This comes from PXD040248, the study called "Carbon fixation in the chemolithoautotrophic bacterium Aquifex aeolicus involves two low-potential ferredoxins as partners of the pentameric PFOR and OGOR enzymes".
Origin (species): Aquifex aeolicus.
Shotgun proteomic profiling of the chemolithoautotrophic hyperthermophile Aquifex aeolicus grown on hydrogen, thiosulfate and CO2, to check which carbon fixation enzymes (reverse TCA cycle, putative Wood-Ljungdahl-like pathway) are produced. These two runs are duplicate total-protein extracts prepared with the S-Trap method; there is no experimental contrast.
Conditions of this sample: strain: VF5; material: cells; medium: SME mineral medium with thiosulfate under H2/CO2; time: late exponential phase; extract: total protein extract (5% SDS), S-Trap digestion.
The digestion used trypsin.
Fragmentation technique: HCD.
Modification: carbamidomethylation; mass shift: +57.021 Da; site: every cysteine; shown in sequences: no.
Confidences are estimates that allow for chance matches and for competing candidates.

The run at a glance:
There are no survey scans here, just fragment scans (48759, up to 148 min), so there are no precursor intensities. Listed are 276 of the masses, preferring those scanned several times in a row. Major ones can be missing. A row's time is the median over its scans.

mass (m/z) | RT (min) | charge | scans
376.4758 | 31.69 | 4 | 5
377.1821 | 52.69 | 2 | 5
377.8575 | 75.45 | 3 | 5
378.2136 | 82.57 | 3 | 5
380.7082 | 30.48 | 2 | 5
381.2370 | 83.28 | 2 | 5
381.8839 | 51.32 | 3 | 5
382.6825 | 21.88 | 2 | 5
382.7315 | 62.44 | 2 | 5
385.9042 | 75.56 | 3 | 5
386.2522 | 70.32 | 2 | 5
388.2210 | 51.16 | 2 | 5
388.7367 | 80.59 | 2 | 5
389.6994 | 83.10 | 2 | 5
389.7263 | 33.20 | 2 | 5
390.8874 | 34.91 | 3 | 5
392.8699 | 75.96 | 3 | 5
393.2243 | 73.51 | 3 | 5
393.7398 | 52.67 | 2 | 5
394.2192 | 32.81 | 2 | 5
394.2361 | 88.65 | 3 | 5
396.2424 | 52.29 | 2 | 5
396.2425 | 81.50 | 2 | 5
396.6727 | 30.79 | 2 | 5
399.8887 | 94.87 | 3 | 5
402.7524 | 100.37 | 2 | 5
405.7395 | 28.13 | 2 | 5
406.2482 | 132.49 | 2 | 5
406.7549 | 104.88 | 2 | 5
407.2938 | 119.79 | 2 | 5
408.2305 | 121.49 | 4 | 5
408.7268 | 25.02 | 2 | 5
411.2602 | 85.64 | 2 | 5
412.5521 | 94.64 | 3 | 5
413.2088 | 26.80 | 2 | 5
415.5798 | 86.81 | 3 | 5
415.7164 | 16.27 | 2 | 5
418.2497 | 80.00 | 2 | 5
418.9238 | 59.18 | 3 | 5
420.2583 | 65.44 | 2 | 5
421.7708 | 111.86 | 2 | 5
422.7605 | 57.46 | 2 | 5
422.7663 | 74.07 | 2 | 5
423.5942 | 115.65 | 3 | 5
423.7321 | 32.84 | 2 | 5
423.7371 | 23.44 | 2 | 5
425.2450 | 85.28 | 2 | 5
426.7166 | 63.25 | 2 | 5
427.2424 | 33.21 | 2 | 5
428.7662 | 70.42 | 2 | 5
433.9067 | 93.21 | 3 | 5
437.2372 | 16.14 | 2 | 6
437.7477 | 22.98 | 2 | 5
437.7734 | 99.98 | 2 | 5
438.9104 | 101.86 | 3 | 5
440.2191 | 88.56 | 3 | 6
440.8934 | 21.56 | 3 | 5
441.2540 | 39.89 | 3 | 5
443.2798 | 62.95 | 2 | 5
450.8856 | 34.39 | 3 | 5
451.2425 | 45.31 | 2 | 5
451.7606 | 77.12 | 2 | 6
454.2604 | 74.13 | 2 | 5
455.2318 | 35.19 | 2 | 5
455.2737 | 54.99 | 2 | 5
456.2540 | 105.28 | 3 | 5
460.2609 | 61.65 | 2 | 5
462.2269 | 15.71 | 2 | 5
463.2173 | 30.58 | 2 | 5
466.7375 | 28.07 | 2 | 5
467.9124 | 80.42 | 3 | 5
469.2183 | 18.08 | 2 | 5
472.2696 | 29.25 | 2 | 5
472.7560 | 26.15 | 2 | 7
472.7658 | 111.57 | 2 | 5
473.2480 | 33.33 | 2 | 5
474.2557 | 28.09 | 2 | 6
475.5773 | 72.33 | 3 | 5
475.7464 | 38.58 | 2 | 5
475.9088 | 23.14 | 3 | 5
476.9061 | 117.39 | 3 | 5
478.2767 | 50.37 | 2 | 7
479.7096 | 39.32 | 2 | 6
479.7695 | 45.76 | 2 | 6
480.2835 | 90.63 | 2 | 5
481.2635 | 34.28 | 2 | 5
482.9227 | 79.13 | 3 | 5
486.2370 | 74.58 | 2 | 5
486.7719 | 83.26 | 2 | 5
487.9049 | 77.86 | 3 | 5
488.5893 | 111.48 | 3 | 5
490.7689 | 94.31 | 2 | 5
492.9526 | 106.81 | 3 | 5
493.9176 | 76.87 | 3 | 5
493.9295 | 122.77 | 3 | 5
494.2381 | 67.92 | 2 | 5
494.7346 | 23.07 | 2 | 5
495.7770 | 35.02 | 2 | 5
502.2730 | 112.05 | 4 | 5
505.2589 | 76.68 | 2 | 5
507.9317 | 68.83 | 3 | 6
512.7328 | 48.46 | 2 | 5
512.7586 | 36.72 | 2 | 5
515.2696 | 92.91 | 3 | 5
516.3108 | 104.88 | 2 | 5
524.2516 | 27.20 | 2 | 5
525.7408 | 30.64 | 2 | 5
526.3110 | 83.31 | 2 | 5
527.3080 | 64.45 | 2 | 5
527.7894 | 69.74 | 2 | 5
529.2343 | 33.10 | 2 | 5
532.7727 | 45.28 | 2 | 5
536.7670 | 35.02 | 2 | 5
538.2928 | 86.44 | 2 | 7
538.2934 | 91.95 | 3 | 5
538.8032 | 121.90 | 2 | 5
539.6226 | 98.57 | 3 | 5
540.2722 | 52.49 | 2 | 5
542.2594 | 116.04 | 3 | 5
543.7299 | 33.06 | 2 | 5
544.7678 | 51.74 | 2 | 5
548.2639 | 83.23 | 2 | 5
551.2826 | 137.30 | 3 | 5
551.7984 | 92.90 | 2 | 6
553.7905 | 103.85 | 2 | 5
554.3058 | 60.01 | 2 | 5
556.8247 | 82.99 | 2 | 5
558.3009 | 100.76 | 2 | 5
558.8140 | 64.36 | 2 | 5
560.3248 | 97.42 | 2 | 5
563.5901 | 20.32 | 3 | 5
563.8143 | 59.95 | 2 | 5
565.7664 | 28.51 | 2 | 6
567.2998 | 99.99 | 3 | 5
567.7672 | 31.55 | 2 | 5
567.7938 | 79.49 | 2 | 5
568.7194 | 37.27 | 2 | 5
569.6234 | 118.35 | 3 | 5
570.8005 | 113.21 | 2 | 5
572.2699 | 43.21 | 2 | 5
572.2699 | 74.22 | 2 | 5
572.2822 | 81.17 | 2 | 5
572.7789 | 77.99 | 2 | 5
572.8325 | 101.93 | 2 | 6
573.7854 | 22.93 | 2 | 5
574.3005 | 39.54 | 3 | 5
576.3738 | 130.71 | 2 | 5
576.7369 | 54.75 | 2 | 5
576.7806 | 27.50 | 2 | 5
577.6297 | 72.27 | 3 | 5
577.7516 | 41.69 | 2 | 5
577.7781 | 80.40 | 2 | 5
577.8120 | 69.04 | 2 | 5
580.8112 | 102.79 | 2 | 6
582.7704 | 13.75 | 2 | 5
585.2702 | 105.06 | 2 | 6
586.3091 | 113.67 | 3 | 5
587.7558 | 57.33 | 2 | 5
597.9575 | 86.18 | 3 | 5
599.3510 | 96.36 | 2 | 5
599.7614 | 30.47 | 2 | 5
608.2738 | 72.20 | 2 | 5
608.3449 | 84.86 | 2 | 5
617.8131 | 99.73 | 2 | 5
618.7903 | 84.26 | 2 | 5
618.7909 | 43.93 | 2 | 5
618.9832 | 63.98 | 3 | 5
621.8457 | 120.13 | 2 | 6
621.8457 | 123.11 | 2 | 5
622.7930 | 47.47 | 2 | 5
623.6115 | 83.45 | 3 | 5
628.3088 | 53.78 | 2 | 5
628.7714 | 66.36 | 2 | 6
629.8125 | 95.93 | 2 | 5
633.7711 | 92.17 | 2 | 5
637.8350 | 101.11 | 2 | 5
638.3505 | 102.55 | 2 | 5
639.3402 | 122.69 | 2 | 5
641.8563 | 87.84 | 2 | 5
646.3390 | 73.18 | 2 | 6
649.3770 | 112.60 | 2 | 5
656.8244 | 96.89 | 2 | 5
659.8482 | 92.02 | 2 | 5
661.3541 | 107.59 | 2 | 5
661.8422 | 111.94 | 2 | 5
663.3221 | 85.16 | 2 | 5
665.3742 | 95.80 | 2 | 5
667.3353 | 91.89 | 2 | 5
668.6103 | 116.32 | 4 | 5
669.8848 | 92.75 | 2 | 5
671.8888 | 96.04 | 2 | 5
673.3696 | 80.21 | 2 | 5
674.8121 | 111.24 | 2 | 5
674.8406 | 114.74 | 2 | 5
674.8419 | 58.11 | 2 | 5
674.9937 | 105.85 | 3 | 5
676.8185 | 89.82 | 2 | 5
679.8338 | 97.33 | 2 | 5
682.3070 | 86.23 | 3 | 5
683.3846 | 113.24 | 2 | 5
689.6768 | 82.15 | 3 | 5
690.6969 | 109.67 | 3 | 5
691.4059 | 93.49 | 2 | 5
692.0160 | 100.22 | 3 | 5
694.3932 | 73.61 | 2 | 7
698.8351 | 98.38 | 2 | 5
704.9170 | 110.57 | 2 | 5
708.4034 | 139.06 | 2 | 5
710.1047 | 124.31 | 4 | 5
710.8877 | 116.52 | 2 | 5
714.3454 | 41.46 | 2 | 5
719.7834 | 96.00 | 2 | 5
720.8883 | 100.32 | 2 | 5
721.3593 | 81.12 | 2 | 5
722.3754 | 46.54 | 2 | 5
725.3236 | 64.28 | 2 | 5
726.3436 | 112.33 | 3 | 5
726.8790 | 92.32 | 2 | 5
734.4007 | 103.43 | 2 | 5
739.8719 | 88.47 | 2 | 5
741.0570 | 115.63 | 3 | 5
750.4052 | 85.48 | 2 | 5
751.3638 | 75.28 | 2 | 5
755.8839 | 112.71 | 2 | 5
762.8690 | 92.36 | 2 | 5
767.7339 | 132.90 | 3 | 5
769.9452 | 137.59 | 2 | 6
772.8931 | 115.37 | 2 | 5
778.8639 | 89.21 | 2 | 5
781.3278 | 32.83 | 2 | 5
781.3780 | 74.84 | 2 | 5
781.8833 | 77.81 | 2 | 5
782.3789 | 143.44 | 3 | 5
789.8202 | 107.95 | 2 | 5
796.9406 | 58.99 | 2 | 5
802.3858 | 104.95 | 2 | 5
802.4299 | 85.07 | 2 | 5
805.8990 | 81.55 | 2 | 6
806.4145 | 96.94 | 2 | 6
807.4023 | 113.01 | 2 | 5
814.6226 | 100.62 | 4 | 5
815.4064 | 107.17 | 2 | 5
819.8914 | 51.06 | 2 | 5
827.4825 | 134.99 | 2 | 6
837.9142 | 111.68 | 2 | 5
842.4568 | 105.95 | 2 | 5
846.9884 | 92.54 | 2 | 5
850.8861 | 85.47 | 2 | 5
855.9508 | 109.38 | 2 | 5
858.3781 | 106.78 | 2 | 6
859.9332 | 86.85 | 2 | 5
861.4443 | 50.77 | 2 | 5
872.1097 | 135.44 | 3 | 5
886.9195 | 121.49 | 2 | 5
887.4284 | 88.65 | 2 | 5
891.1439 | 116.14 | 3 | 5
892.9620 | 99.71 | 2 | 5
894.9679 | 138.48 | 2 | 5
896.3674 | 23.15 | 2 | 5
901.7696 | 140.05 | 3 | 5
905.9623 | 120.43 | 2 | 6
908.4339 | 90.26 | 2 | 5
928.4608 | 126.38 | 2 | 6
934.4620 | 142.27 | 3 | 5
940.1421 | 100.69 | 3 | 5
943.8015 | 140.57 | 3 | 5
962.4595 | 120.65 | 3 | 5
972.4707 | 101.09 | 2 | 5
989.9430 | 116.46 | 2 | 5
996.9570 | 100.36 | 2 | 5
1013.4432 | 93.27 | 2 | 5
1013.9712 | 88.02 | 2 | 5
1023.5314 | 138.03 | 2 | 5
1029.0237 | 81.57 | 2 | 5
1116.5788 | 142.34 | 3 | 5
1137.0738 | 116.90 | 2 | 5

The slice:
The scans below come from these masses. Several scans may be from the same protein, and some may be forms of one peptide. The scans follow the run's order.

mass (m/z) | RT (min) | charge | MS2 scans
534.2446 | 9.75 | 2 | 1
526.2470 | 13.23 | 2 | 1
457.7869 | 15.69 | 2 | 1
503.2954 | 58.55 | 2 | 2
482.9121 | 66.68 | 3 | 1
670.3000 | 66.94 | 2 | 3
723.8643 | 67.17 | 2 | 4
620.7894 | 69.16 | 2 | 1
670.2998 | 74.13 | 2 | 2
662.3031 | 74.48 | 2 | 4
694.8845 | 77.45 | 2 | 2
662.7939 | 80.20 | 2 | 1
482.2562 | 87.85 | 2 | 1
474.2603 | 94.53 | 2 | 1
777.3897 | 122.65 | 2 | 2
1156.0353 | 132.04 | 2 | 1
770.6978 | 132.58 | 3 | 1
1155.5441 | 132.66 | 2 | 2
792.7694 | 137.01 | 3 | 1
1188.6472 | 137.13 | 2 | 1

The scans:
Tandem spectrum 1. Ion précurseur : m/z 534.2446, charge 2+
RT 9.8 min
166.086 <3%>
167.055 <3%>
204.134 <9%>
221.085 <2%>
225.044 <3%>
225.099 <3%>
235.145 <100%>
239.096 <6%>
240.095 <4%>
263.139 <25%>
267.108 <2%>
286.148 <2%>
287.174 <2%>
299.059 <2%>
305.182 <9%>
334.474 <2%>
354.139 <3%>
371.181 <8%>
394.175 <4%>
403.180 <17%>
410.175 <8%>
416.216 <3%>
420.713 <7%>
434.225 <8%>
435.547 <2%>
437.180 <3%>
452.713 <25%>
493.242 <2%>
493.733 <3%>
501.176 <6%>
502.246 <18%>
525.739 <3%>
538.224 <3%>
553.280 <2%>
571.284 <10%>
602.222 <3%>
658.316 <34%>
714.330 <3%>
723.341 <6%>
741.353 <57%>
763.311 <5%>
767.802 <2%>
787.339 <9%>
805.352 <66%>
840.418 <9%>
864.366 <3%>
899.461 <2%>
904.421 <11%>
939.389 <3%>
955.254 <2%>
Candidate peptides:
1. YVM[+15.9949]SHETGK | confident
Protein: Putative L-lysine 2,3-aminomutase aq_1632 (aq_1632, O67554)
Fragment matches:
a2: 235.145
y7: 805.352
y7-CH4SO: 741.353
y6: 658.316
b2: 263.139
y8^2: 452.713
precursor-CH4SO^2: 502.246
y7^2: 403.180
y8: 904.421
y5: 571.284
y3: 305.182
y7-H2O: 787.339
y2: 204.134
y8-CH4SO: 840.418
y4: 434.225
y7-CH4SO^2: 371.181
b3: 410.175
y8-CH4SO^2: 420.713
int. M[+15.9949]SHE: 501.176
b6: 763.311
y7-H2O^2: 394.175
y4-H2O: 416.216
int. SHE: 354.139
int. SH: 225.099
y3-H2O: 287.174
y5^2: 286.148
int. HE: 267.108

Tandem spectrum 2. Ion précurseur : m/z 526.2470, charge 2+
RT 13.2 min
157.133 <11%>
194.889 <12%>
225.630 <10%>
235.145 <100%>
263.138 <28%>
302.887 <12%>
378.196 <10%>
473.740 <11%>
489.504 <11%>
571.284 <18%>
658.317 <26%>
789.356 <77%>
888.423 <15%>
Against scan 1, this peptide measures about 16.00 Da lighter. The peaks in common include scan 1's b2, y5 and y6. Shifted by that mass: that scan's y7 to 789.356, y8 to 888.423.
Candidate peptides:
1. YVMSHETGK | confident
Protein: Putative L-lysine 2,3-aminomutase aq_1632 (aq_1632, O67554)
Fragment matches:
a2: 235.145
y7: 789.356
b2: 263.138
y6: 658.317
y5: 571.284
y8: 888.423

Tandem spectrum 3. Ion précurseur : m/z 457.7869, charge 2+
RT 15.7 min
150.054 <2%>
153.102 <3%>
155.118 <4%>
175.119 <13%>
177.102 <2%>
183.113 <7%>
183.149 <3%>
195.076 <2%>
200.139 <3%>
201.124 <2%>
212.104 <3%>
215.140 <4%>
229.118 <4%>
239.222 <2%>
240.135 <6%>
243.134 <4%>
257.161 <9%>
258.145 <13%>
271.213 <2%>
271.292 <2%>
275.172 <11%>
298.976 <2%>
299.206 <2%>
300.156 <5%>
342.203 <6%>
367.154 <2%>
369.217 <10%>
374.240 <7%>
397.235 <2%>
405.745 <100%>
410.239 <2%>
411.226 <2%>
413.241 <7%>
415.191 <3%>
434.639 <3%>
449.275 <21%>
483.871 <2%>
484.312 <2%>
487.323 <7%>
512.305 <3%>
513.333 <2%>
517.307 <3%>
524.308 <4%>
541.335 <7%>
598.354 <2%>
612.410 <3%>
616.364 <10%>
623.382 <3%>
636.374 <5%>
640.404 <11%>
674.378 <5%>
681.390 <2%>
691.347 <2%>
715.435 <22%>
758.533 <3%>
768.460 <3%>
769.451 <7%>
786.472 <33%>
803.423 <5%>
Candidate peptides:
1. KAVELVQK | confident
Protein: Putative L-lysine 2,3-aminomutase aq_1632 (aq_1632, O67554)
Fragment matches:
y7: 786.472
y6: 715.435
precursor-NH3^2: 449.275
y2-NH3: 258.145
b6: 640.404
y2: 275.172
y5: 616.364
y2-H2O: 257.161
y4: 487.323
y3: 374.240
y7-NH3: 769.451
b2-NH3: 183.113
int. AVEL: 413.241
b5: 541.335
int. VEL: 342.203
int. AVE: 300.156
int. VE: 229.118
int. EL: 243.134
b5-NH3: 524.308
int. EL-CO: 215.140
b2: 200.139
a6: 612.410
b6-NH3: 623.382
b7: 768.460
int. VE-CO: 201.124
a3: 271.213
y5-H2O: 598.354
b4-H2O: 410.239
b4-NH3: 411.226
b3: 299.206

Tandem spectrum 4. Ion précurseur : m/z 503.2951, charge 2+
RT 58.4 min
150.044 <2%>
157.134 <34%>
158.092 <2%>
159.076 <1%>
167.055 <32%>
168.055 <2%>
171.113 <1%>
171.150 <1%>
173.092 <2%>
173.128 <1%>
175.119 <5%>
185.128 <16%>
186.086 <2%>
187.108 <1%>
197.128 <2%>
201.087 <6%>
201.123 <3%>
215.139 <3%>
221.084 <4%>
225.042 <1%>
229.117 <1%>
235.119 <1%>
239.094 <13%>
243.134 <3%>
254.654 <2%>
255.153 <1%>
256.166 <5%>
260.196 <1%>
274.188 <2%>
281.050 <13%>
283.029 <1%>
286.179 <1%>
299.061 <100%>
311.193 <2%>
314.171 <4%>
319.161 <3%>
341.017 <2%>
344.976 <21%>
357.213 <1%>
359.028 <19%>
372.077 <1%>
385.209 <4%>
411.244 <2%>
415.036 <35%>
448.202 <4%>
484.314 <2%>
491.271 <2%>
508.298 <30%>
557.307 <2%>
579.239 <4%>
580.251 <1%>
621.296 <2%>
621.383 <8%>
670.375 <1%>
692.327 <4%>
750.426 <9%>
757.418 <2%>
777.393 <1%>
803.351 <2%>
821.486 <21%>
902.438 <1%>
Candidate peptides:
1. ALAEIPHVR | confident
Protein: Putative L-lysine 2,3-aminomutase aq_1632 (aq_1632, O67554)
Fragment matches:
a2: 157.134
y4: 508.298
b2: 185.128
y6: 750.426
y5: 621.383
b3: 256.166
y1: 175.119
int. LAE: 314.171
b4: 385.209
y2: 274.188
y1-NH3: 158.092
y4-NH3: 491.271
y5^2: 311.193
y4^2: 254.654
y3: 411.244
a4: 357.213

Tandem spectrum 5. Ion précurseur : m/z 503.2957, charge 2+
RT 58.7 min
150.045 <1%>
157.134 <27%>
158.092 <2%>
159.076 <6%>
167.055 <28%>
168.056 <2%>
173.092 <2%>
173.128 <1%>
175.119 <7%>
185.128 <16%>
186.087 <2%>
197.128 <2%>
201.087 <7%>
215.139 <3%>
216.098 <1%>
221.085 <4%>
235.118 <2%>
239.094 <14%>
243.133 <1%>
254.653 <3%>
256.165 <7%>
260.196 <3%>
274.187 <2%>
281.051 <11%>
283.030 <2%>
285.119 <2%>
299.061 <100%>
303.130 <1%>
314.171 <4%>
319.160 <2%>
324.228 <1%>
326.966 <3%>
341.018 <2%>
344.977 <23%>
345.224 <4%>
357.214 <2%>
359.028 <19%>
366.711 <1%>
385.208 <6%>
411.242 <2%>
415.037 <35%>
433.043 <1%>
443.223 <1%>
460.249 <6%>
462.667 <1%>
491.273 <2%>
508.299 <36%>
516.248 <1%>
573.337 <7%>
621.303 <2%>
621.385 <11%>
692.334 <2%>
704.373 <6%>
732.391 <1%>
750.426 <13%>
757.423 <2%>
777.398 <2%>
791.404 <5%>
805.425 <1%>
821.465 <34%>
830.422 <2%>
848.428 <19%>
Same precursor as scan 4 and at about the same time. Shared peaks include that scan's b4, y1, y2, y3, y4, y4^2, y5 and y6.
Candidate peptides:
1. ALAEIPHVR | confident
Protein: Putative L-lysine 2,3-aminomutase aq_1632 (aq_1632, O67554)
Fragment matches:
y4: 508.299
y7: 821.465
a2: 157.134
b2: 185.128
y6: 750.426
y5: 621.385
y1: 175.119
b3: 256.165
b4: 385.208
int. LAE: 314.171
y4^2: 254.653
y4-NH3: 491.273
y3: 411.242
a4: 357.214
y1-NH3: 158.092
y2: 274.187

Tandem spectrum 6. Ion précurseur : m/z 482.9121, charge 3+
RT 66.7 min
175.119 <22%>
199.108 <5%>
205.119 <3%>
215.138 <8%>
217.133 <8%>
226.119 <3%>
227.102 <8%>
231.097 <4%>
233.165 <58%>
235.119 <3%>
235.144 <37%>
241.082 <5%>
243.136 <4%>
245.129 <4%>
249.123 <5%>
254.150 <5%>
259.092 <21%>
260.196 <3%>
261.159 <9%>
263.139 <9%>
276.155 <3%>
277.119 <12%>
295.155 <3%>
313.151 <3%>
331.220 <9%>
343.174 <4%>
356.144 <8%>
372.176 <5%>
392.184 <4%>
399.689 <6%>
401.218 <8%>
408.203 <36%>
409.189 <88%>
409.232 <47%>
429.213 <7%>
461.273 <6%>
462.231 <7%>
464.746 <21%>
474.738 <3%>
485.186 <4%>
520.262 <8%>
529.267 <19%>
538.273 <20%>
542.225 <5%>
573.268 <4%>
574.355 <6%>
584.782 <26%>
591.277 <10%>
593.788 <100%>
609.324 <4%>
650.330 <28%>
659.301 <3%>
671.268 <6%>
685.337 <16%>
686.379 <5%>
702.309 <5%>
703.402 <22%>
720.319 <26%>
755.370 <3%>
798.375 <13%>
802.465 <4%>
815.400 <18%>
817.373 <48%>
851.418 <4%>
Candidate peptides:
1. FIEEIPEEERR | confident
Protein: Putative L-lysine 2,3-aminomutase aq_1632 (aq_1632, O67554)
Fragment matches:
y9^2: 593.788
a2: 233.165
y6^2: 408.203
y10^2: 650.330
y9-H2O^2: 584.782
y1: 175.119
int. EE: 259.092
y7^2: 464.746
y8^2: 529.267
y6: 815.400
y6-NH3: 798.375
b2: 261.159
y2: 331.220
y8-H2O^2: 520.262
int. PEE: 356.144
int. PE: 227.102
int. IE-CO: 215.138
y6-NH3^2: 399.689
int. PE-CO: 199.108
int. EE-H2O: 241.082
int. IEE: 372.176
int. IE: 243.136
int. PEEE: 485.186
int. EE-CO: 231.097
y4^2: 295.155
Another precursor seems to contribute: YVELSNKI (2+), giving y2 260.196, b2 263.139, b3 392.184, y4 461.273, y5 574.355, y6 703.402, y7 802.465

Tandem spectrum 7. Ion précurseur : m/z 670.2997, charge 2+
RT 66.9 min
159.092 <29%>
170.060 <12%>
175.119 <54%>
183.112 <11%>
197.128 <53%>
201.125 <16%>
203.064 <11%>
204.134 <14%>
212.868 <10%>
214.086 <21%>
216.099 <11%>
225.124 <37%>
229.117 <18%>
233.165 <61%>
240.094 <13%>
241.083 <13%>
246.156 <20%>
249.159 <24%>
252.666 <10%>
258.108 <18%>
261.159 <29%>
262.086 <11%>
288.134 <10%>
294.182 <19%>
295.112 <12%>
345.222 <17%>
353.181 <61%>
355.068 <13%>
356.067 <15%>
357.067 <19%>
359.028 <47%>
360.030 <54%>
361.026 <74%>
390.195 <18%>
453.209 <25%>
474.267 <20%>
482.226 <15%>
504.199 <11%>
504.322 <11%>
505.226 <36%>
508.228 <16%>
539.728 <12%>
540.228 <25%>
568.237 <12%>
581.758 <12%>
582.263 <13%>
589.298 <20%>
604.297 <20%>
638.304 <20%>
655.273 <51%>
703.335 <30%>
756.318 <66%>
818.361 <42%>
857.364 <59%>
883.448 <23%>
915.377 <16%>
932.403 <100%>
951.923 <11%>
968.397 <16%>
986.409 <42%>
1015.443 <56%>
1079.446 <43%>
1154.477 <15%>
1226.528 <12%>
Candidate peptides:
1. LFM[+15.9949]NDNDEVAR | confident
Protein: Putative L-lysine 2,3-aminomutase aq_1632 (aq_1632, O67554)
Fragment matches:
y8: 932.403
a2: 233.165
y9-CH4SO: 1015.443
y1: 175.119
y9: 1079.446
y7: 818.361
y6: 703.335
b2: 261.159
y9^2: 540.228
y4: 474.267
precursor-CH4SO^2: 638.304
y5: 589.298
y2: 246.156
y3: 345.222
y8-NH3: 915.377
y9-CH4SO^2: 508.228
y10: 1226.528

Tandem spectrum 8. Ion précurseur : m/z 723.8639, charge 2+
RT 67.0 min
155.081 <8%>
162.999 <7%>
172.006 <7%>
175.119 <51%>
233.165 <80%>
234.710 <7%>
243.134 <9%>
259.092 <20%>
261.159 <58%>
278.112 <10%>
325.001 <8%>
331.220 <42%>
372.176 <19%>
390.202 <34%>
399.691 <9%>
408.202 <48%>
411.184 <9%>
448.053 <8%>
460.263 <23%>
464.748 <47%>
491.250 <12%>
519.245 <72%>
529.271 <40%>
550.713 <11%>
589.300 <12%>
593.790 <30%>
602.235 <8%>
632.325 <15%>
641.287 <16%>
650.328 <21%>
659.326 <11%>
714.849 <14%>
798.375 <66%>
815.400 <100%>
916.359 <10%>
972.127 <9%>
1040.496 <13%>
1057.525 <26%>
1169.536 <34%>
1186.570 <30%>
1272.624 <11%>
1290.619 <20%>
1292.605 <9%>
The same neutral mass as scan 6, in a different charge state and at about the same time. The peaks in common include scan 6's y1, y2, y6, y6^2, y7^2, y8^2, y9^2 and y10^2.
Candidate peptides:
1. FIEEIPEEERR | confident
Protein: Putative L-lysine 2,3-aminomutase aq_1632 (aq_1632, O67554)
Fragment matches:
y6: 815.400
a2: 233.165
b4: 519.245
y6-NH3: 798.375
b2: 261.159
y1: 175.119
y6^2: 408.202
y7^2: 464.748
y2: 331.220
y8^2: 529.271
y9-NH3: 1169.536
b3: 390.202
y9^2: 593.790
y9: 1186.570
y8: 1057.525
y3: 460.263
y10^2: 650.328
int. EE: 259.092
int. IEE: 372.176
int. PEEER: 641.287
b5: 632.325
y8-NH3: 1040.496
a4: 491.250
y4: 589.300
int. IE: 243.134
y6-NH3^2: 399.691

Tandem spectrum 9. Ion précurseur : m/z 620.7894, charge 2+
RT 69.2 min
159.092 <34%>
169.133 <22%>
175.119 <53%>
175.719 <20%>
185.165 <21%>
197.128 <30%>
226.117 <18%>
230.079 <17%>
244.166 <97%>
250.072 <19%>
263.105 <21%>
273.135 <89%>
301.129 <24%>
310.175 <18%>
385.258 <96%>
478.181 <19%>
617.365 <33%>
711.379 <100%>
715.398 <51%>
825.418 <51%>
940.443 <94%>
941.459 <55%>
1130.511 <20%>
Candidate peptides:
1. NWDNPNDPIR | confident
Protein: Putative L-lysine 2,3-aminomutase aq_1632 (aq_1632, O67554)
Fragment matches:
y6: 711.379
y3: 385.258
y8: 940.443
a2: 273.135
y1: 175.119
y7: 825.418
imm. W: 159.092
b2: 301.129

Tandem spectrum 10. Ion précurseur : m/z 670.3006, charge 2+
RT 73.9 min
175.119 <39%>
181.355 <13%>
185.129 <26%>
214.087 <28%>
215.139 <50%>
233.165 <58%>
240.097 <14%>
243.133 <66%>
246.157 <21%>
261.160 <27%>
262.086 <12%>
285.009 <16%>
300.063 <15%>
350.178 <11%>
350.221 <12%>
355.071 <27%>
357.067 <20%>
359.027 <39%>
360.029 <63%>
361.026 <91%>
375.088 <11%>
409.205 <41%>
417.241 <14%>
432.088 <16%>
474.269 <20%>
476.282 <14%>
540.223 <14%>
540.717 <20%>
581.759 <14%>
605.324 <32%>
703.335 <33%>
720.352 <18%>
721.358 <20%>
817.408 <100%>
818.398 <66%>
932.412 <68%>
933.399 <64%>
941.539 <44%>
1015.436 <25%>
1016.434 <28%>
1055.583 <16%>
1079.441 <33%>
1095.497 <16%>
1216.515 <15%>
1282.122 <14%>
Same precursor as scan 7, but 7 min later. Recurring here: scan 7's b2, y1, y2, y4, y6, y8, y9 and y9^2.
Candidate peptides:
1. LFM[+15.9949]NDNDEVAR | confident
Protein: Putative L-lysine 2,3-aminomutase aq_1632 (aq_1632, O67554)
Fragment matches:
y8: 932.412
a2: 233.165
y1: 175.119
y9: 1079.441
y6: 703.335
b2: 261.160
y2: 246.157
y4: 474.269
y9^2: 540.223

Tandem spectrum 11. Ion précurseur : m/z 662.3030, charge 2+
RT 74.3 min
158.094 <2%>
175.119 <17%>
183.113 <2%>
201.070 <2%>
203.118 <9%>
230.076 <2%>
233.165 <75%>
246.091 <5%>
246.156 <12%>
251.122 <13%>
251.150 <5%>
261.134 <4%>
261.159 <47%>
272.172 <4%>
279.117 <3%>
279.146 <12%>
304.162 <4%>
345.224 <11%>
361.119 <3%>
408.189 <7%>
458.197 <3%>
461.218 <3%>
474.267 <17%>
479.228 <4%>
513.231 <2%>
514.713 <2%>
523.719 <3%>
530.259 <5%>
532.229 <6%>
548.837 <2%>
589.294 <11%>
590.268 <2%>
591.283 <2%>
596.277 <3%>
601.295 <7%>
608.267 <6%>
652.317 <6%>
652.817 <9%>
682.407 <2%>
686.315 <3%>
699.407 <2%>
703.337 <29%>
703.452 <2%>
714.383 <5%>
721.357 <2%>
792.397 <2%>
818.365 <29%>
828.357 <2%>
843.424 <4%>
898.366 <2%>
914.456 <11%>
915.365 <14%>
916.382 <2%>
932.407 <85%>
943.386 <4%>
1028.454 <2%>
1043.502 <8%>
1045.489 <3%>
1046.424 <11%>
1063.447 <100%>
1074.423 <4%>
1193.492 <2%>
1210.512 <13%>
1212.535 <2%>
Against scan 7, the neutral mass is about 15.99 Da lighter. Recurring here: scan 7's y1, y2, y3, y4, y5, y6, y7 and y8. Shifted by that mass, divided by the ion's charge: scan 7's y9 to 1063.447, y9^2 to 532.229, y10 to 1210.512.
Candidate peptides:
1. LFMNDNDEVAR | confident
Protein: Putative L-lysine 2,3-aminomutase aq_1632 (aq_1632, O67554)
Fragment matches:
y9: 1063.447
y8: 932.407
a2: 233.165
b2: 261.159
y6: 703.337
y7: 818.365
y4: 474.267
y1: 175.119
int. FM-CO: 251.122
y10: 1210.512
y2: 246.156
y5: 589.294
y3: 345.224
y9-NH3: 1046.424
y9^2: 532.229
int. MN: 246.091
y6-NH3: 686.315
int. FM: 279.117
y9-NH3^2: 523.719
int. MND: 361.119
y8-NH3^2: 458.197
int. ND: 230.076
y10-NH3: 1193.492
y1-NH3: 158.094

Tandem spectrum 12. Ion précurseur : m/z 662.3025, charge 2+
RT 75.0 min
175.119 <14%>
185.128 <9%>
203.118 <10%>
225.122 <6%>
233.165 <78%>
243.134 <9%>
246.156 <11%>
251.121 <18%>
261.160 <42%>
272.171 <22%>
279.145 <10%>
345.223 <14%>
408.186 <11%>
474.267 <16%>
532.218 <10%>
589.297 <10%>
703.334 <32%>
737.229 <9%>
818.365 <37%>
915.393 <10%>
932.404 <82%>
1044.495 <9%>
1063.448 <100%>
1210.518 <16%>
The same precursor as scan 11. The peaks in common include scan 11's y3, y4, y5, y6, y7, y8, y9 and y10.
Candidate peptides:
1. LFMNDNDEVAR | confident
Protein: Putative L-lysine 2,3-aminomutase aq_1632 (aq_1632, O67554)
Fragment matches:
y9: 1063.448
y8: 932.404
a2: 233.165
b2: 261.160
y7: 818.365
y6: 703.334
y4: 474.267
y10: 1210.518
y1: 175.119
y3: 345.223
y2: 246.156
y5: 589.297

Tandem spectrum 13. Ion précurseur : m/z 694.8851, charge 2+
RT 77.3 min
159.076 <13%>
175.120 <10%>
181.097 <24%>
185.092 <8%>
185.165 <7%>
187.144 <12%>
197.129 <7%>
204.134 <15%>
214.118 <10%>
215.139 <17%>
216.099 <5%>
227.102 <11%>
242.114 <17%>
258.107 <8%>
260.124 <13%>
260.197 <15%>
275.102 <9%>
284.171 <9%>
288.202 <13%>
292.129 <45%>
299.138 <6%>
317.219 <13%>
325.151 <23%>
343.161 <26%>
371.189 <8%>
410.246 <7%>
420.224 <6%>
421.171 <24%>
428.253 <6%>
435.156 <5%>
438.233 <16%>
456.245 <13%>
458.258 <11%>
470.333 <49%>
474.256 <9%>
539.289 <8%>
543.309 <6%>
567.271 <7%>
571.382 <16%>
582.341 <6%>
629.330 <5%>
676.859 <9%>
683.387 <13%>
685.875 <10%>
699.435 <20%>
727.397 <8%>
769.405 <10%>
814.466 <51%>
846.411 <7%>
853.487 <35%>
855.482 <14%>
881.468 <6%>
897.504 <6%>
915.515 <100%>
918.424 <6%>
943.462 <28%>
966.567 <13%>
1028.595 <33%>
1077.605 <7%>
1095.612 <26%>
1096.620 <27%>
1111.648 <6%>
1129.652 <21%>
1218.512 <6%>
Candidate peptides:
1. TGTTLTN[+0.9840]QTPILK | confident
Protein: Putative L-lysine 2,3-aminomutase aq_1632 (aq_1632, O67554)
Fragment matches:
y8: 915.515
y7: 814.466
y4: 470.333
y9: 1028.595
b4-H2O: 343.161
y10: 1129.652
y6: 699.435
int. TL: 215.139
b3-H2O: 242.114
y5: 571.382
y2: 260.197
b3: 260.124
b2: 159.076
b5-H2O: 456.245
int. TL-CO: 187.144
y8^2: 458.258
precursor-H2O^2: 685.875
b5: 474.256
int. TL-H2O: 197.129
y8-H2O: 897.504

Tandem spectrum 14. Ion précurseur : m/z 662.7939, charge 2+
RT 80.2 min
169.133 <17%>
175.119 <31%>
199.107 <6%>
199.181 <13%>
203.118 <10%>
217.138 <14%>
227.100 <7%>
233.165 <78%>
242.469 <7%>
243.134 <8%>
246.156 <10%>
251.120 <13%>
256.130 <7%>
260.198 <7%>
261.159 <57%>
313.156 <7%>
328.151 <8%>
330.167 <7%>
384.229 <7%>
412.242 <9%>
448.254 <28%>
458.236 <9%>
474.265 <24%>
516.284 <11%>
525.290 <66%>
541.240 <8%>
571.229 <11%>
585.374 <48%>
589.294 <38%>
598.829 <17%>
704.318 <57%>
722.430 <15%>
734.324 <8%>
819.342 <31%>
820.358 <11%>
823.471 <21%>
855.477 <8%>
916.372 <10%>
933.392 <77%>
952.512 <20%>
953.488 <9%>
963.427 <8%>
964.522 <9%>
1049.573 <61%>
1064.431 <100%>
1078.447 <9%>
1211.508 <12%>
Compared with scan 11, this peptide measures about 0.98 Da heavier. Recurring here: scan 11's b2, y1, y2, y4 and y5. Moved by the same mass: that scan's y6 to 704.318, y7 to 819.342, y8 to 933.392, y9 to 1064.431, y10 to 1211.508.
Candidate peptides:
1. LFMNDN[+0.9840]DEVAR | confident
Protein: Putative L-lysine 2,3-aminomutase aq_1632 (aq_1632, O67554)
Fragment matches:
y9: 1064.431
a2: 233.165
y8: 933.392
y6: 704.318
b2: 261.159
y5: 589.294
y7: 819.342
y1: 175.119
y4: 474.265
y10: 1211.508
y2: 246.156
y8-NH3: 916.372

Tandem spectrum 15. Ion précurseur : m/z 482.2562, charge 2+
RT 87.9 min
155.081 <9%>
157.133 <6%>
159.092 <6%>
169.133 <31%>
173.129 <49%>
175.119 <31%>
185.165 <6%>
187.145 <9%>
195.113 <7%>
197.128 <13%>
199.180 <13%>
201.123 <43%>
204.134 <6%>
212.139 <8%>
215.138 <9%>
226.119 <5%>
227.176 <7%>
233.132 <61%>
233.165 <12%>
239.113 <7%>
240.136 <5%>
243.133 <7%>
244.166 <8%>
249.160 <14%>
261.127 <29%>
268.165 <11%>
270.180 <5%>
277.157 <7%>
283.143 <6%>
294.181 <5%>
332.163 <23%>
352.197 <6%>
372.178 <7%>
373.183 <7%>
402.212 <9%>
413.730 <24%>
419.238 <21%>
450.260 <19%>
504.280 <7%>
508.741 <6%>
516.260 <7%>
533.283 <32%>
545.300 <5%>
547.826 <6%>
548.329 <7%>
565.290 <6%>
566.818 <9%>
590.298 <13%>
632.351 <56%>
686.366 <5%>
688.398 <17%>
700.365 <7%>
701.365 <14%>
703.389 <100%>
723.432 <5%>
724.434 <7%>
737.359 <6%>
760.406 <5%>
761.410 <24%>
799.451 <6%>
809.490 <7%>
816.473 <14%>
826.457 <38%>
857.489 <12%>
Candidate peptides:
1. M[+15.9949]LAVNPFR | confident
Protein: Putative L-lysine 2,3-aminomutase aq_1632 (aq_1632, O67554)
Fragment matches:
y6: 703.389
a2: 233.132
y5: 632.351
y4: 533.283
y1: 175.119
b2: 261.127
b3: 332.163
y3: 419.238
precursor-CH4SO^2: 450.260
y7: 816.473
b2-CH4SO: 197.128
b3-CH4SO: 268.165
y3-NH3: 402.212
y4-NH3: 516.260
y6^2: 352.197
y7-NH3: 799.451
y6-NH3: 686.366

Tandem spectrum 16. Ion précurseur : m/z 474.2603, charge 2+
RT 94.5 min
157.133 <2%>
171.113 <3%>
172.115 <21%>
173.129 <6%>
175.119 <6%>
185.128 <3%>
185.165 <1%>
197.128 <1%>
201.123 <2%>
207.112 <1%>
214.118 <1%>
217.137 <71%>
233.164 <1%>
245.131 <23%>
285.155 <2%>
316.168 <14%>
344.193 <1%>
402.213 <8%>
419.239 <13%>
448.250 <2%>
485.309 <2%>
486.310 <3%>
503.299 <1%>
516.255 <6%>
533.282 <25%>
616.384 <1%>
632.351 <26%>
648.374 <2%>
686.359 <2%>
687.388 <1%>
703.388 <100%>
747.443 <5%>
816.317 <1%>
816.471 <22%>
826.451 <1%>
Compared with scan 15, the neutral mass is about 15.99 Da lighter. The peaks in common include scan 15's y1, y3, y4, y5, y6 and y7. Shifted by that mass: scan 15's b2 to 245.131, b3 to 316.168.
Candidate peptides:
1. MLAVNPFR | confident
Protein: Putative L-lysine 2,3-aminomutase aq_1632 (aq_1632, O67554)
Fragment matches:
y6: 703.388
a2: 217.137
y5: 632.351
y4: 533.282
b2: 245.131
y7: 816.471
b3: 316.168
y3: 419.239
y3-NH3: 402.213
y1: 175.119
y4-NH3: 516.255
int. LA: 185.128
int. AV: 171.113
y6-NH3: 686.359
int. LA-CO: 157.133
int. AVN: 285.155
int. VN: 214.118

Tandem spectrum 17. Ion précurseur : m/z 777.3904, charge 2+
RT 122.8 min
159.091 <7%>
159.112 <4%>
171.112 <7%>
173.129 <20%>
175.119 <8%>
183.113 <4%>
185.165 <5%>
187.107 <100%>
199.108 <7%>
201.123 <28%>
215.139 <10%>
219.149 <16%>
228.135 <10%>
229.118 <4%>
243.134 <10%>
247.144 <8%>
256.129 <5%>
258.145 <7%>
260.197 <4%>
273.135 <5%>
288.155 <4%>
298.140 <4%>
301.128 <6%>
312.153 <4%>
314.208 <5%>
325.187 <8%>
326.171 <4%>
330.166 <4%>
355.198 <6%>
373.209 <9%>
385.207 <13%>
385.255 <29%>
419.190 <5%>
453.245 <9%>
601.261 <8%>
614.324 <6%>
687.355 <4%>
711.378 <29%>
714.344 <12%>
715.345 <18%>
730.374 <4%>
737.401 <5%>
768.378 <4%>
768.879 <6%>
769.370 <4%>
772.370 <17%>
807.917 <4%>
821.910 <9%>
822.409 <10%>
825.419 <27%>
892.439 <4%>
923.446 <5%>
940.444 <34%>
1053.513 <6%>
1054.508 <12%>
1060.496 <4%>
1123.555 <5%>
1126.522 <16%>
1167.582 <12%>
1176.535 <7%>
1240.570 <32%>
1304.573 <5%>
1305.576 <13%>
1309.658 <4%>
Relative to scan 9, this peptide measures about 313.20 Da heavier. Shared peaks include that scan's y1, y3, y6 and y7. Shifted by that mass: that scan's b2 to 614.324 (b5 here).
Candidate peptides:
1. SLINWDNPNDPIR | confident
Protein: Putative L-lysine 2,3-aminomutase aq_1632 (aq_1632, O67554)
Fragment matches:
b8: 940.444
y10: 1240.570
y3: 385.255
y6: 711.378
b2: 201.123
y7: 825.419
a2: 173.129
y9: 1126.522
y1: 175.119
imm. W: 159.091
b5: 614.324
precursor-NH3^2: 768.879
b3: 314.208
b2-H2O: 183.113
int. DPI: 326.171
precursor-H2O^2: 768.378

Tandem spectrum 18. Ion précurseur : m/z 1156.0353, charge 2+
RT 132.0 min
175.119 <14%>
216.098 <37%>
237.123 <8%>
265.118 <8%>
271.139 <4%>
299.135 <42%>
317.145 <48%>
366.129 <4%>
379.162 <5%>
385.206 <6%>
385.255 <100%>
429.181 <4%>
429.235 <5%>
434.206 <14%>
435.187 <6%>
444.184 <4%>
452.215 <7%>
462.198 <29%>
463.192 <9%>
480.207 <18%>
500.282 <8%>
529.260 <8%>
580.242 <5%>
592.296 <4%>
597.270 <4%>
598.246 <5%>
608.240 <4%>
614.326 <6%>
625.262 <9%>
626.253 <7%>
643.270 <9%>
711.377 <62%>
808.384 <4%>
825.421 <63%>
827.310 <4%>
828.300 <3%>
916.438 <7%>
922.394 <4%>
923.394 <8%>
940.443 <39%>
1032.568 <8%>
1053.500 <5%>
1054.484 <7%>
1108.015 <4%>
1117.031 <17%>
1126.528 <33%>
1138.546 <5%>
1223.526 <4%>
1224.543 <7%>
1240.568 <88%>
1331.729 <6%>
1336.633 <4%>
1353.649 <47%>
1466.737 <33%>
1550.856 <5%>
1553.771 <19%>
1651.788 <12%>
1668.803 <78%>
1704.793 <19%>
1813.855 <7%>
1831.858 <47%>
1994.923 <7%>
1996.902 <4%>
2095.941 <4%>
Relative to scan 17, the neutral mass is about 757.29 Da heavier. Shared peaks include scan 17's y1, y3, y6, y7, y9 and y10.
Candidate peptides:
1. TNTYYN[+0.9840]SLINWDNPNDPIR | confident
Protein: Putative L-lysine 2,3-aminomutase aq_1632 (aq_1632, O67554)
Fragment matches:
y3: 385.255
y10: 1240.568
y14: 1668.803
y7: 825.421
y6: 711.377
b3: 317.145
y15: 1831.858
y11: 1353.649
b3-H2O: 299.135
y8: 940.443
b2: 216.098
y9: 1126.528
y12: 1466.737
b4-H2O: 462.198
y13: 1553.771
b4: 480.207
y1: 175.119
b5: 643.270
b5-H2O: 625.262
int. TY-CO: 237.123
y4: 500.282
int. TY: 265.118
y15^2: 916.438
y15-H2O: 1813.855
a4: 452.215
y16: 1994.923
y5: 614.326
int. NTY: 379.162
int. N[+0.9840]SLI: 429.235
y11-NH3: 1336.633
int. YN[+0.9840]S: 366.129
b7-NH3: 828.300

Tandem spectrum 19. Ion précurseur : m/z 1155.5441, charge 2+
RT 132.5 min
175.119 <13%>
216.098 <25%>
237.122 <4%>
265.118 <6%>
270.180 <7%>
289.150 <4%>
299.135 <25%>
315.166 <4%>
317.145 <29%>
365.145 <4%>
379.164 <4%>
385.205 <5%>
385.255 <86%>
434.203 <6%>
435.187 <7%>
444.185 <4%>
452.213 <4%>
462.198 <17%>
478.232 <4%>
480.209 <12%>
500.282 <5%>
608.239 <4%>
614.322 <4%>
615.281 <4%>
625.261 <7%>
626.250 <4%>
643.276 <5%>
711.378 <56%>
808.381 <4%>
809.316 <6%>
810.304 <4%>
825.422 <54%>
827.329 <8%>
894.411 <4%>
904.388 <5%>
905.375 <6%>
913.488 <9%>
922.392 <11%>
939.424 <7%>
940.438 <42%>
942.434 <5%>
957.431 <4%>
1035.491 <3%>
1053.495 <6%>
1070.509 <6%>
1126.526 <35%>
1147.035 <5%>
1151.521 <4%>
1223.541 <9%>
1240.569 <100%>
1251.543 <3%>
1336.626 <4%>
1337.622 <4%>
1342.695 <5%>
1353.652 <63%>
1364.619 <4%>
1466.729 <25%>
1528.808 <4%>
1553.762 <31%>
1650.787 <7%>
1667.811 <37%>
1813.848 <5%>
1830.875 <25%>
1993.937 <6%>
Relative to scan 18, the neutral mass is about 0.98 Da lighter. Recurring here: scan 18's y5, y6, y7, y9, y10, y11, y12 and y13. Moved by the same mass: that scan's y14 to 1667.811, y15 to 1830.875, y16 to 1993.937.
Candidate peptides:
1. TNTYYNSLINWDNPNDPIR | confident
Protein: Putative L-lysine 2,3-aminomutase aq_1632 (aq_1632, O67554)
Fragment matches:
y10: 1240.569
y3: 385.255
y11: 1353.652
y6: 711.378
y7: 825.422
y14: 1667.811
y9: 1126.526
y13: 1553.762
b3: 317.145
y12: 1466.729
b2: 216.098
y15: 1830.875
b3-H2O: 299.135
b4-H2O: 462.198
y1: 175.119
b4: 480.209
y10-NH3: 1223.541
y14-NH3: 1650.787
b8-H2O: 939.424
b5-H2O: 625.261
int. TY: 265.118
b9-NH3: 1053.495
y16: 1993.937
b9: 1070.509
y4: 500.282
y15-NH3: 1813.848
precursor-NH3^2: 1147.035
b5: 643.276
y5: 614.322
int. TY-CO: 237.122
y11-NH3+i: 1337.622
b8: 957.431
int. YNS: 365.145
b5-NH3: 626.250
int. YNSL: 478.232
a4: 452.213
a3: 289.150
y11-NH3: 1336.626
int. NSL: 315.166

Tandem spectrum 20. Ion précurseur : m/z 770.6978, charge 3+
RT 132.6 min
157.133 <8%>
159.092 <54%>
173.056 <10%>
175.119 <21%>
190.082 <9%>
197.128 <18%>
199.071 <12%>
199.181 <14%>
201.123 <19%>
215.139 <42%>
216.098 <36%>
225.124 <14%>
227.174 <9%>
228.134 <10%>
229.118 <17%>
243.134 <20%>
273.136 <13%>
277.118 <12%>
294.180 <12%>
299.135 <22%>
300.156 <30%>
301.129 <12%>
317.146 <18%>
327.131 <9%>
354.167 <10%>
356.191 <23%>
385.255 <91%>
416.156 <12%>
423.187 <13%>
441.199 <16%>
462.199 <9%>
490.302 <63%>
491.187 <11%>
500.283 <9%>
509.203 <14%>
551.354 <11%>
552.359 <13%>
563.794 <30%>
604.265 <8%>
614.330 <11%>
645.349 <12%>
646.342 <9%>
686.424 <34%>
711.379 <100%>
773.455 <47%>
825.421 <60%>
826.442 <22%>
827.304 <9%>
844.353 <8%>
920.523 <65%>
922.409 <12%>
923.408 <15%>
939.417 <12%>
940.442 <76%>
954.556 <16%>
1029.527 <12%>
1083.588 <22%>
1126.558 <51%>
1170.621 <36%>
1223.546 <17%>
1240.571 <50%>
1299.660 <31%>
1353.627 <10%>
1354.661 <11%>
The same neutral mass as scan 19, in a different charge state and at about the same time. Shared peaks include that scan's b3, y1, y3, y4, y5, y6, y7 and y10.
Candidate peptides:
1. TNTYYNSLINWDNPNDPIR | confident
Protein: Putative L-lysine 2,3-aminomutase aq_1632 (aq_1632, O67554)
Fragment matches:
y6: 711.379
y3: 385.255
y8: 940.442
y7: 825.421
imm. W: 159.092
y10: 1240.571
b2: 216.098
y6^2: 356.191
b3-H2O: 299.135
y1: 175.119
int. SL: 201.123
b3: 317.146
y10-NH3: 1223.546
int. LI-CO: 199.181
int. NW-CO: 273.136
b2-NH3: 199.071
int. NWD: 416.156
int. NW: 301.129
b8-H2O: 939.417
y5: 614.330
int. IN: 228.134
y4: 500.283
int. YY: 327.131
int. LI: 227.174
b4-H2O: 462.199
b7: 844.353

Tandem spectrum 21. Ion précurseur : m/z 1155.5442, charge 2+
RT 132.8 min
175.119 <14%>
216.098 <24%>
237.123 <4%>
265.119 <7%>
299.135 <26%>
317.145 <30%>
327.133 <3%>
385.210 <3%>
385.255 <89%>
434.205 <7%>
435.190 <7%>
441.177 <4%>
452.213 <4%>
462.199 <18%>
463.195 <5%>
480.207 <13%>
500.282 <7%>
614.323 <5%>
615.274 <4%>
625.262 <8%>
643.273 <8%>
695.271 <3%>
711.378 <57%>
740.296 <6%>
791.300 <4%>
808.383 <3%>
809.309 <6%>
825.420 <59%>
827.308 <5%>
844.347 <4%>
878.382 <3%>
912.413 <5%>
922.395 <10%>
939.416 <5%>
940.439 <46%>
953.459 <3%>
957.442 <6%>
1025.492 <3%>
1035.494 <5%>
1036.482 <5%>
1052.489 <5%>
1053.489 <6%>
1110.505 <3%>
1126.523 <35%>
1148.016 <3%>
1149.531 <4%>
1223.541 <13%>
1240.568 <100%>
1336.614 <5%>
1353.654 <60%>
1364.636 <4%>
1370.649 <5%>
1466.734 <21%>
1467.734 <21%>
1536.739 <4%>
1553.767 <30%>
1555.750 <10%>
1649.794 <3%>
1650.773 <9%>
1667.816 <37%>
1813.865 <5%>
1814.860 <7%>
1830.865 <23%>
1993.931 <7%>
The same precursor as scan 19 and at about the same time. Shared peaks include scan 19's y9, y10, y11, y12, y13, y14, y15 and y16.
Candidate peptides:
1. TNTYYNSLINWDNPNDPIR | confident
Protein: Putative L-lysine 2,3-aminomutase aq_1632 (aq_1632, O67554)
Fragment matches:
y10: 1240.568
y3: 385.255
y11: 1353.654
y7: 825.420
y6: 711.378
y8: 940.439
y14: 1667.816
y9: 1126.523
b3: 317.145
y13: 1553.767
b3-H2O: 299.135
b2: 216.098
y15: 1830.865
y12+i: 1467.734
y12: 1466.734
b4-H2O: 462.199
y1: 175.119
b4: 480.207
y10-NH3: 1223.541
y14-NH3: 1650.773
b5: 643.273
b5-H2O: 625.262
y4: 500.282
int. TY: 265.119
y15-NH3+i: 1814.860
y16: 1993.931
b9-NH3: 1053.489
b6-NH3: 740.296
b8: 957.442
y11-NH3: 1336.614
b8-H2O: 939.416
b11: 1370.649
b9-H2O: 1052.489
y5: 614.323
y15-NH3: 1813.865
int. YYN: 441.177
a4: 452.213
y13-NH3: 1536.739
a5: 615.274
b7: 844.347
int. TY-CO: 237.123
int. YY: 327.133
y14-H2O: 1649.794
y7-NH3: 808.383

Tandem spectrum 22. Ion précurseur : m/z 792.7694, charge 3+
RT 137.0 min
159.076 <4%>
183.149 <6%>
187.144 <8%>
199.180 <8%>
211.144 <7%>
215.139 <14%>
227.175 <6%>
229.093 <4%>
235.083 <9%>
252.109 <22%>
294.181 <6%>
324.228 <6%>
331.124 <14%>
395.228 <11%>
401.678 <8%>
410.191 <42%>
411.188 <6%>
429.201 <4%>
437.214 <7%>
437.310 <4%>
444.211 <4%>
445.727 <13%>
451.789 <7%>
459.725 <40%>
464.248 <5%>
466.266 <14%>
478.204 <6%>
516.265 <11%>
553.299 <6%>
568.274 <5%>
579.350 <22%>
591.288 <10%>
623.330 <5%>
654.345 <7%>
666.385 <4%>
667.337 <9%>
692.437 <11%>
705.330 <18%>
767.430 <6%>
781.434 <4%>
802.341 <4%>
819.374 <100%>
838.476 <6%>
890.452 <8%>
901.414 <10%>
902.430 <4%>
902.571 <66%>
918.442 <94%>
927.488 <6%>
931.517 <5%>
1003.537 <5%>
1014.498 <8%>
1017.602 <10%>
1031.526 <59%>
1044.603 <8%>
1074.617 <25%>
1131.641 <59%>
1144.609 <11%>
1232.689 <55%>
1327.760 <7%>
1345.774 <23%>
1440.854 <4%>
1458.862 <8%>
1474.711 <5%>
Candidate peptides:
1. NHPEINNVLLTGGDPLILATFK | confident
Protein: Putative L-lysine 2,3-aminomutase aq_1632 (aq_1632, O67554)
Fragment matches:
b7: 819.374
b8: 918.442
y8: 902.571
y11: 1131.641
b9: 1031.526
y12: 1232.689
b7^2: 410.191
b8^2: 459.725
y10: 1074.617
y13: 1345.774
b2: 252.109
y5: 579.350
b6: 705.330
y4: 466.266
int. LT: 215.139
int. TGGD: 331.124
y6: 692.437
y3: 395.228
b9^2: 516.265
b10: 1144.609
b5: 591.288
y9: 1017.602
b8-NH3: 901.414
int. PEINNV: 667.337
b2-NH3: 235.083
b9-NH3: 1014.498
a8: 890.452
int. LL-CO: 199.180
b7-NH3^2: 401.678
y14: 1458.862
int. LT-CO: 187.144
y8^2: 451.789
y13-H2O: 1327.760
int. PL: 211.144
int. LL: 227.175
int. PLI: 324.228
b4: 478.204
y2: 294.181
int. PL-CO: 183.149
int. PEINN: 568.274
a9: 1003.537
b11^2: 623.330
int. TG: 159.076
b7-NH3: 802.341
int. PLIL: 437.310
y14-H2O: 1440.854
int. NN: 229.093

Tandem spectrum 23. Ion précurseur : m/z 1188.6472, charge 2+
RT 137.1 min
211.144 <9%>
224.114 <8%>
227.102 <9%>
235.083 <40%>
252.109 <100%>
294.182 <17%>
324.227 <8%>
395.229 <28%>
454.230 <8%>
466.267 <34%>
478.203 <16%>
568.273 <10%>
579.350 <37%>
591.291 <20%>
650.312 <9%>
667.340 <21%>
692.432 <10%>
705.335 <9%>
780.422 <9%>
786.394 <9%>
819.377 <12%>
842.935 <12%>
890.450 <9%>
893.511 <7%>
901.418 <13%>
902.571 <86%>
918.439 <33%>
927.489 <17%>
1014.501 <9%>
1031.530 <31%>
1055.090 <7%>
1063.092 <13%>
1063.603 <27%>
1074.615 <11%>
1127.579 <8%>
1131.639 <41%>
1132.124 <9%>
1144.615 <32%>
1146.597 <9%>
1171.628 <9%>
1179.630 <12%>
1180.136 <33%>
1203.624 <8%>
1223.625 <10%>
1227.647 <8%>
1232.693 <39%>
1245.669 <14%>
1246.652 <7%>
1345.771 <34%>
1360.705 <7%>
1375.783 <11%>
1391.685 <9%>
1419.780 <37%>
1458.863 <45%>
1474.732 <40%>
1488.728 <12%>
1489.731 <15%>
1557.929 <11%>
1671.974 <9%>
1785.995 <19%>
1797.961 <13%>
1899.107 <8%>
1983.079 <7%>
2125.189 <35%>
Same neutral mass as scan 22, at another charge and at about the same time. Shared peaks include that scan's y5, y6, y8, y10, y11, y12, y13 and y14.
Candidate peptides:
1. NHPEINNVLLTGGDPLILATFK | confident
Protein: Putative L-lysine 2,3-aminomutase aq_1632 (aq_1632, O67554)
Fragment matches:
b2: 252.109
y8: 902.571
y14: 1458.863
y11: 1131.639
b14: 1474.732
b2-NH3: 235.083
y12: 1232.693
y5: 579.350
y20: 2125.189
y4: 466.267
y13: 1345.771
b8: 918.439
precursor-NH3^2: 1180.136
b10: 1144.615
b9: 1031.530
y3: 395.229
y20^2+i: 1063.603
int. PEINNV: 667.340
b5: 591.291
y17: 1785.995
y2: 294.182
b4: 478.203
b11: 1245.669
y20^2: 1063.092
b8-NH3: 901.418
b17: 1797.961
b7: 819.377
precursor-H2O^2: 1179.630
b16^2: 842.935
y15: 1557.929
y10: 1074.615
y6: 692.432
int. PEINN: 568.273
b9-NH3: 1014.501
b15^2: 786.394
y16: 1671.974
int. PL: 211.144
int. PE: 227.102
b6: 705.335
a8: 890.450
b10-NH3: 1127.579
b11-H2O: 1227.647
a2: 224.114
int. PLI: 324.227
y18: 1899.107
int. PEIN: 454.230
y17^2: 893.511

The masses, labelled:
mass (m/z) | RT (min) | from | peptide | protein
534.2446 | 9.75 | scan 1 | YVM[+15.9949]SHETGK | aq_1632
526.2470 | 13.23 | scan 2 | YVMSHETGK | aq_1632
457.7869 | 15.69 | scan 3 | KAVELVQK | aq_1632
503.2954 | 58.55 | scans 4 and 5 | ALAEIPHVR | aq_1632
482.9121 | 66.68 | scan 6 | FIEEIPEEERR | aq_1632
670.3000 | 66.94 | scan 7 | LFM[+15.9949]NDNDEVAR | aq_1632
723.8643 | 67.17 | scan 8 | FIEEIPEEERR | aq_1632
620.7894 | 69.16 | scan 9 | NWDNPNDPIR | aq_1632
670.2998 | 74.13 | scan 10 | LFM[+15.9949]NDNDEVAR | aq_1632
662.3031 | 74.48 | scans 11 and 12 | LFMNDNDEVAR | aq_1632
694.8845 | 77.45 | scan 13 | TGTTLTN[+0.9840]QTPILK | aq_1632
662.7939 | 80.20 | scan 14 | LFMNDN[+0.9840]DEVAR | aq_1632
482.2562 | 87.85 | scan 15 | M[+15.9949]LAVNPFR | aq_1632
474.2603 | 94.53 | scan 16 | MLAVNPFR | aq_1632
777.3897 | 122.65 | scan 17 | SLINWDNPNDPIR | aq_1632
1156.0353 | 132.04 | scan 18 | TNTYYN[+0.9840]SLINWDNPNDPIR | aq_1632
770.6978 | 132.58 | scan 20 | TNTYYNSLINWDNPNDPIR | aq_1632
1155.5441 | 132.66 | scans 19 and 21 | TNTYYNSLINWDNPNDPIR | aq_1632
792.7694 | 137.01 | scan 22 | NHPEINNVLLTGGDPLILATFK | aq_1632
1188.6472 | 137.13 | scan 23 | NHPEINNVLLTGGDPLILATFK | aq_1632

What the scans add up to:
- Scans 1, 2, 3, 4, 5, 6, 7, 8, 9, 10, 11, 12, 13, 14, 15, 16, 17, 18, 19, 20, 21, 22 and 23: 11 peptides of Putative L-lysine 2,3-aminomutase aq_1632 (aq_1632, O67554). These scans cover residues 13-23, 36-54, 112-122, 133-154, 161-169, 177-184, 224-244 and 309-317 of its 374 residues.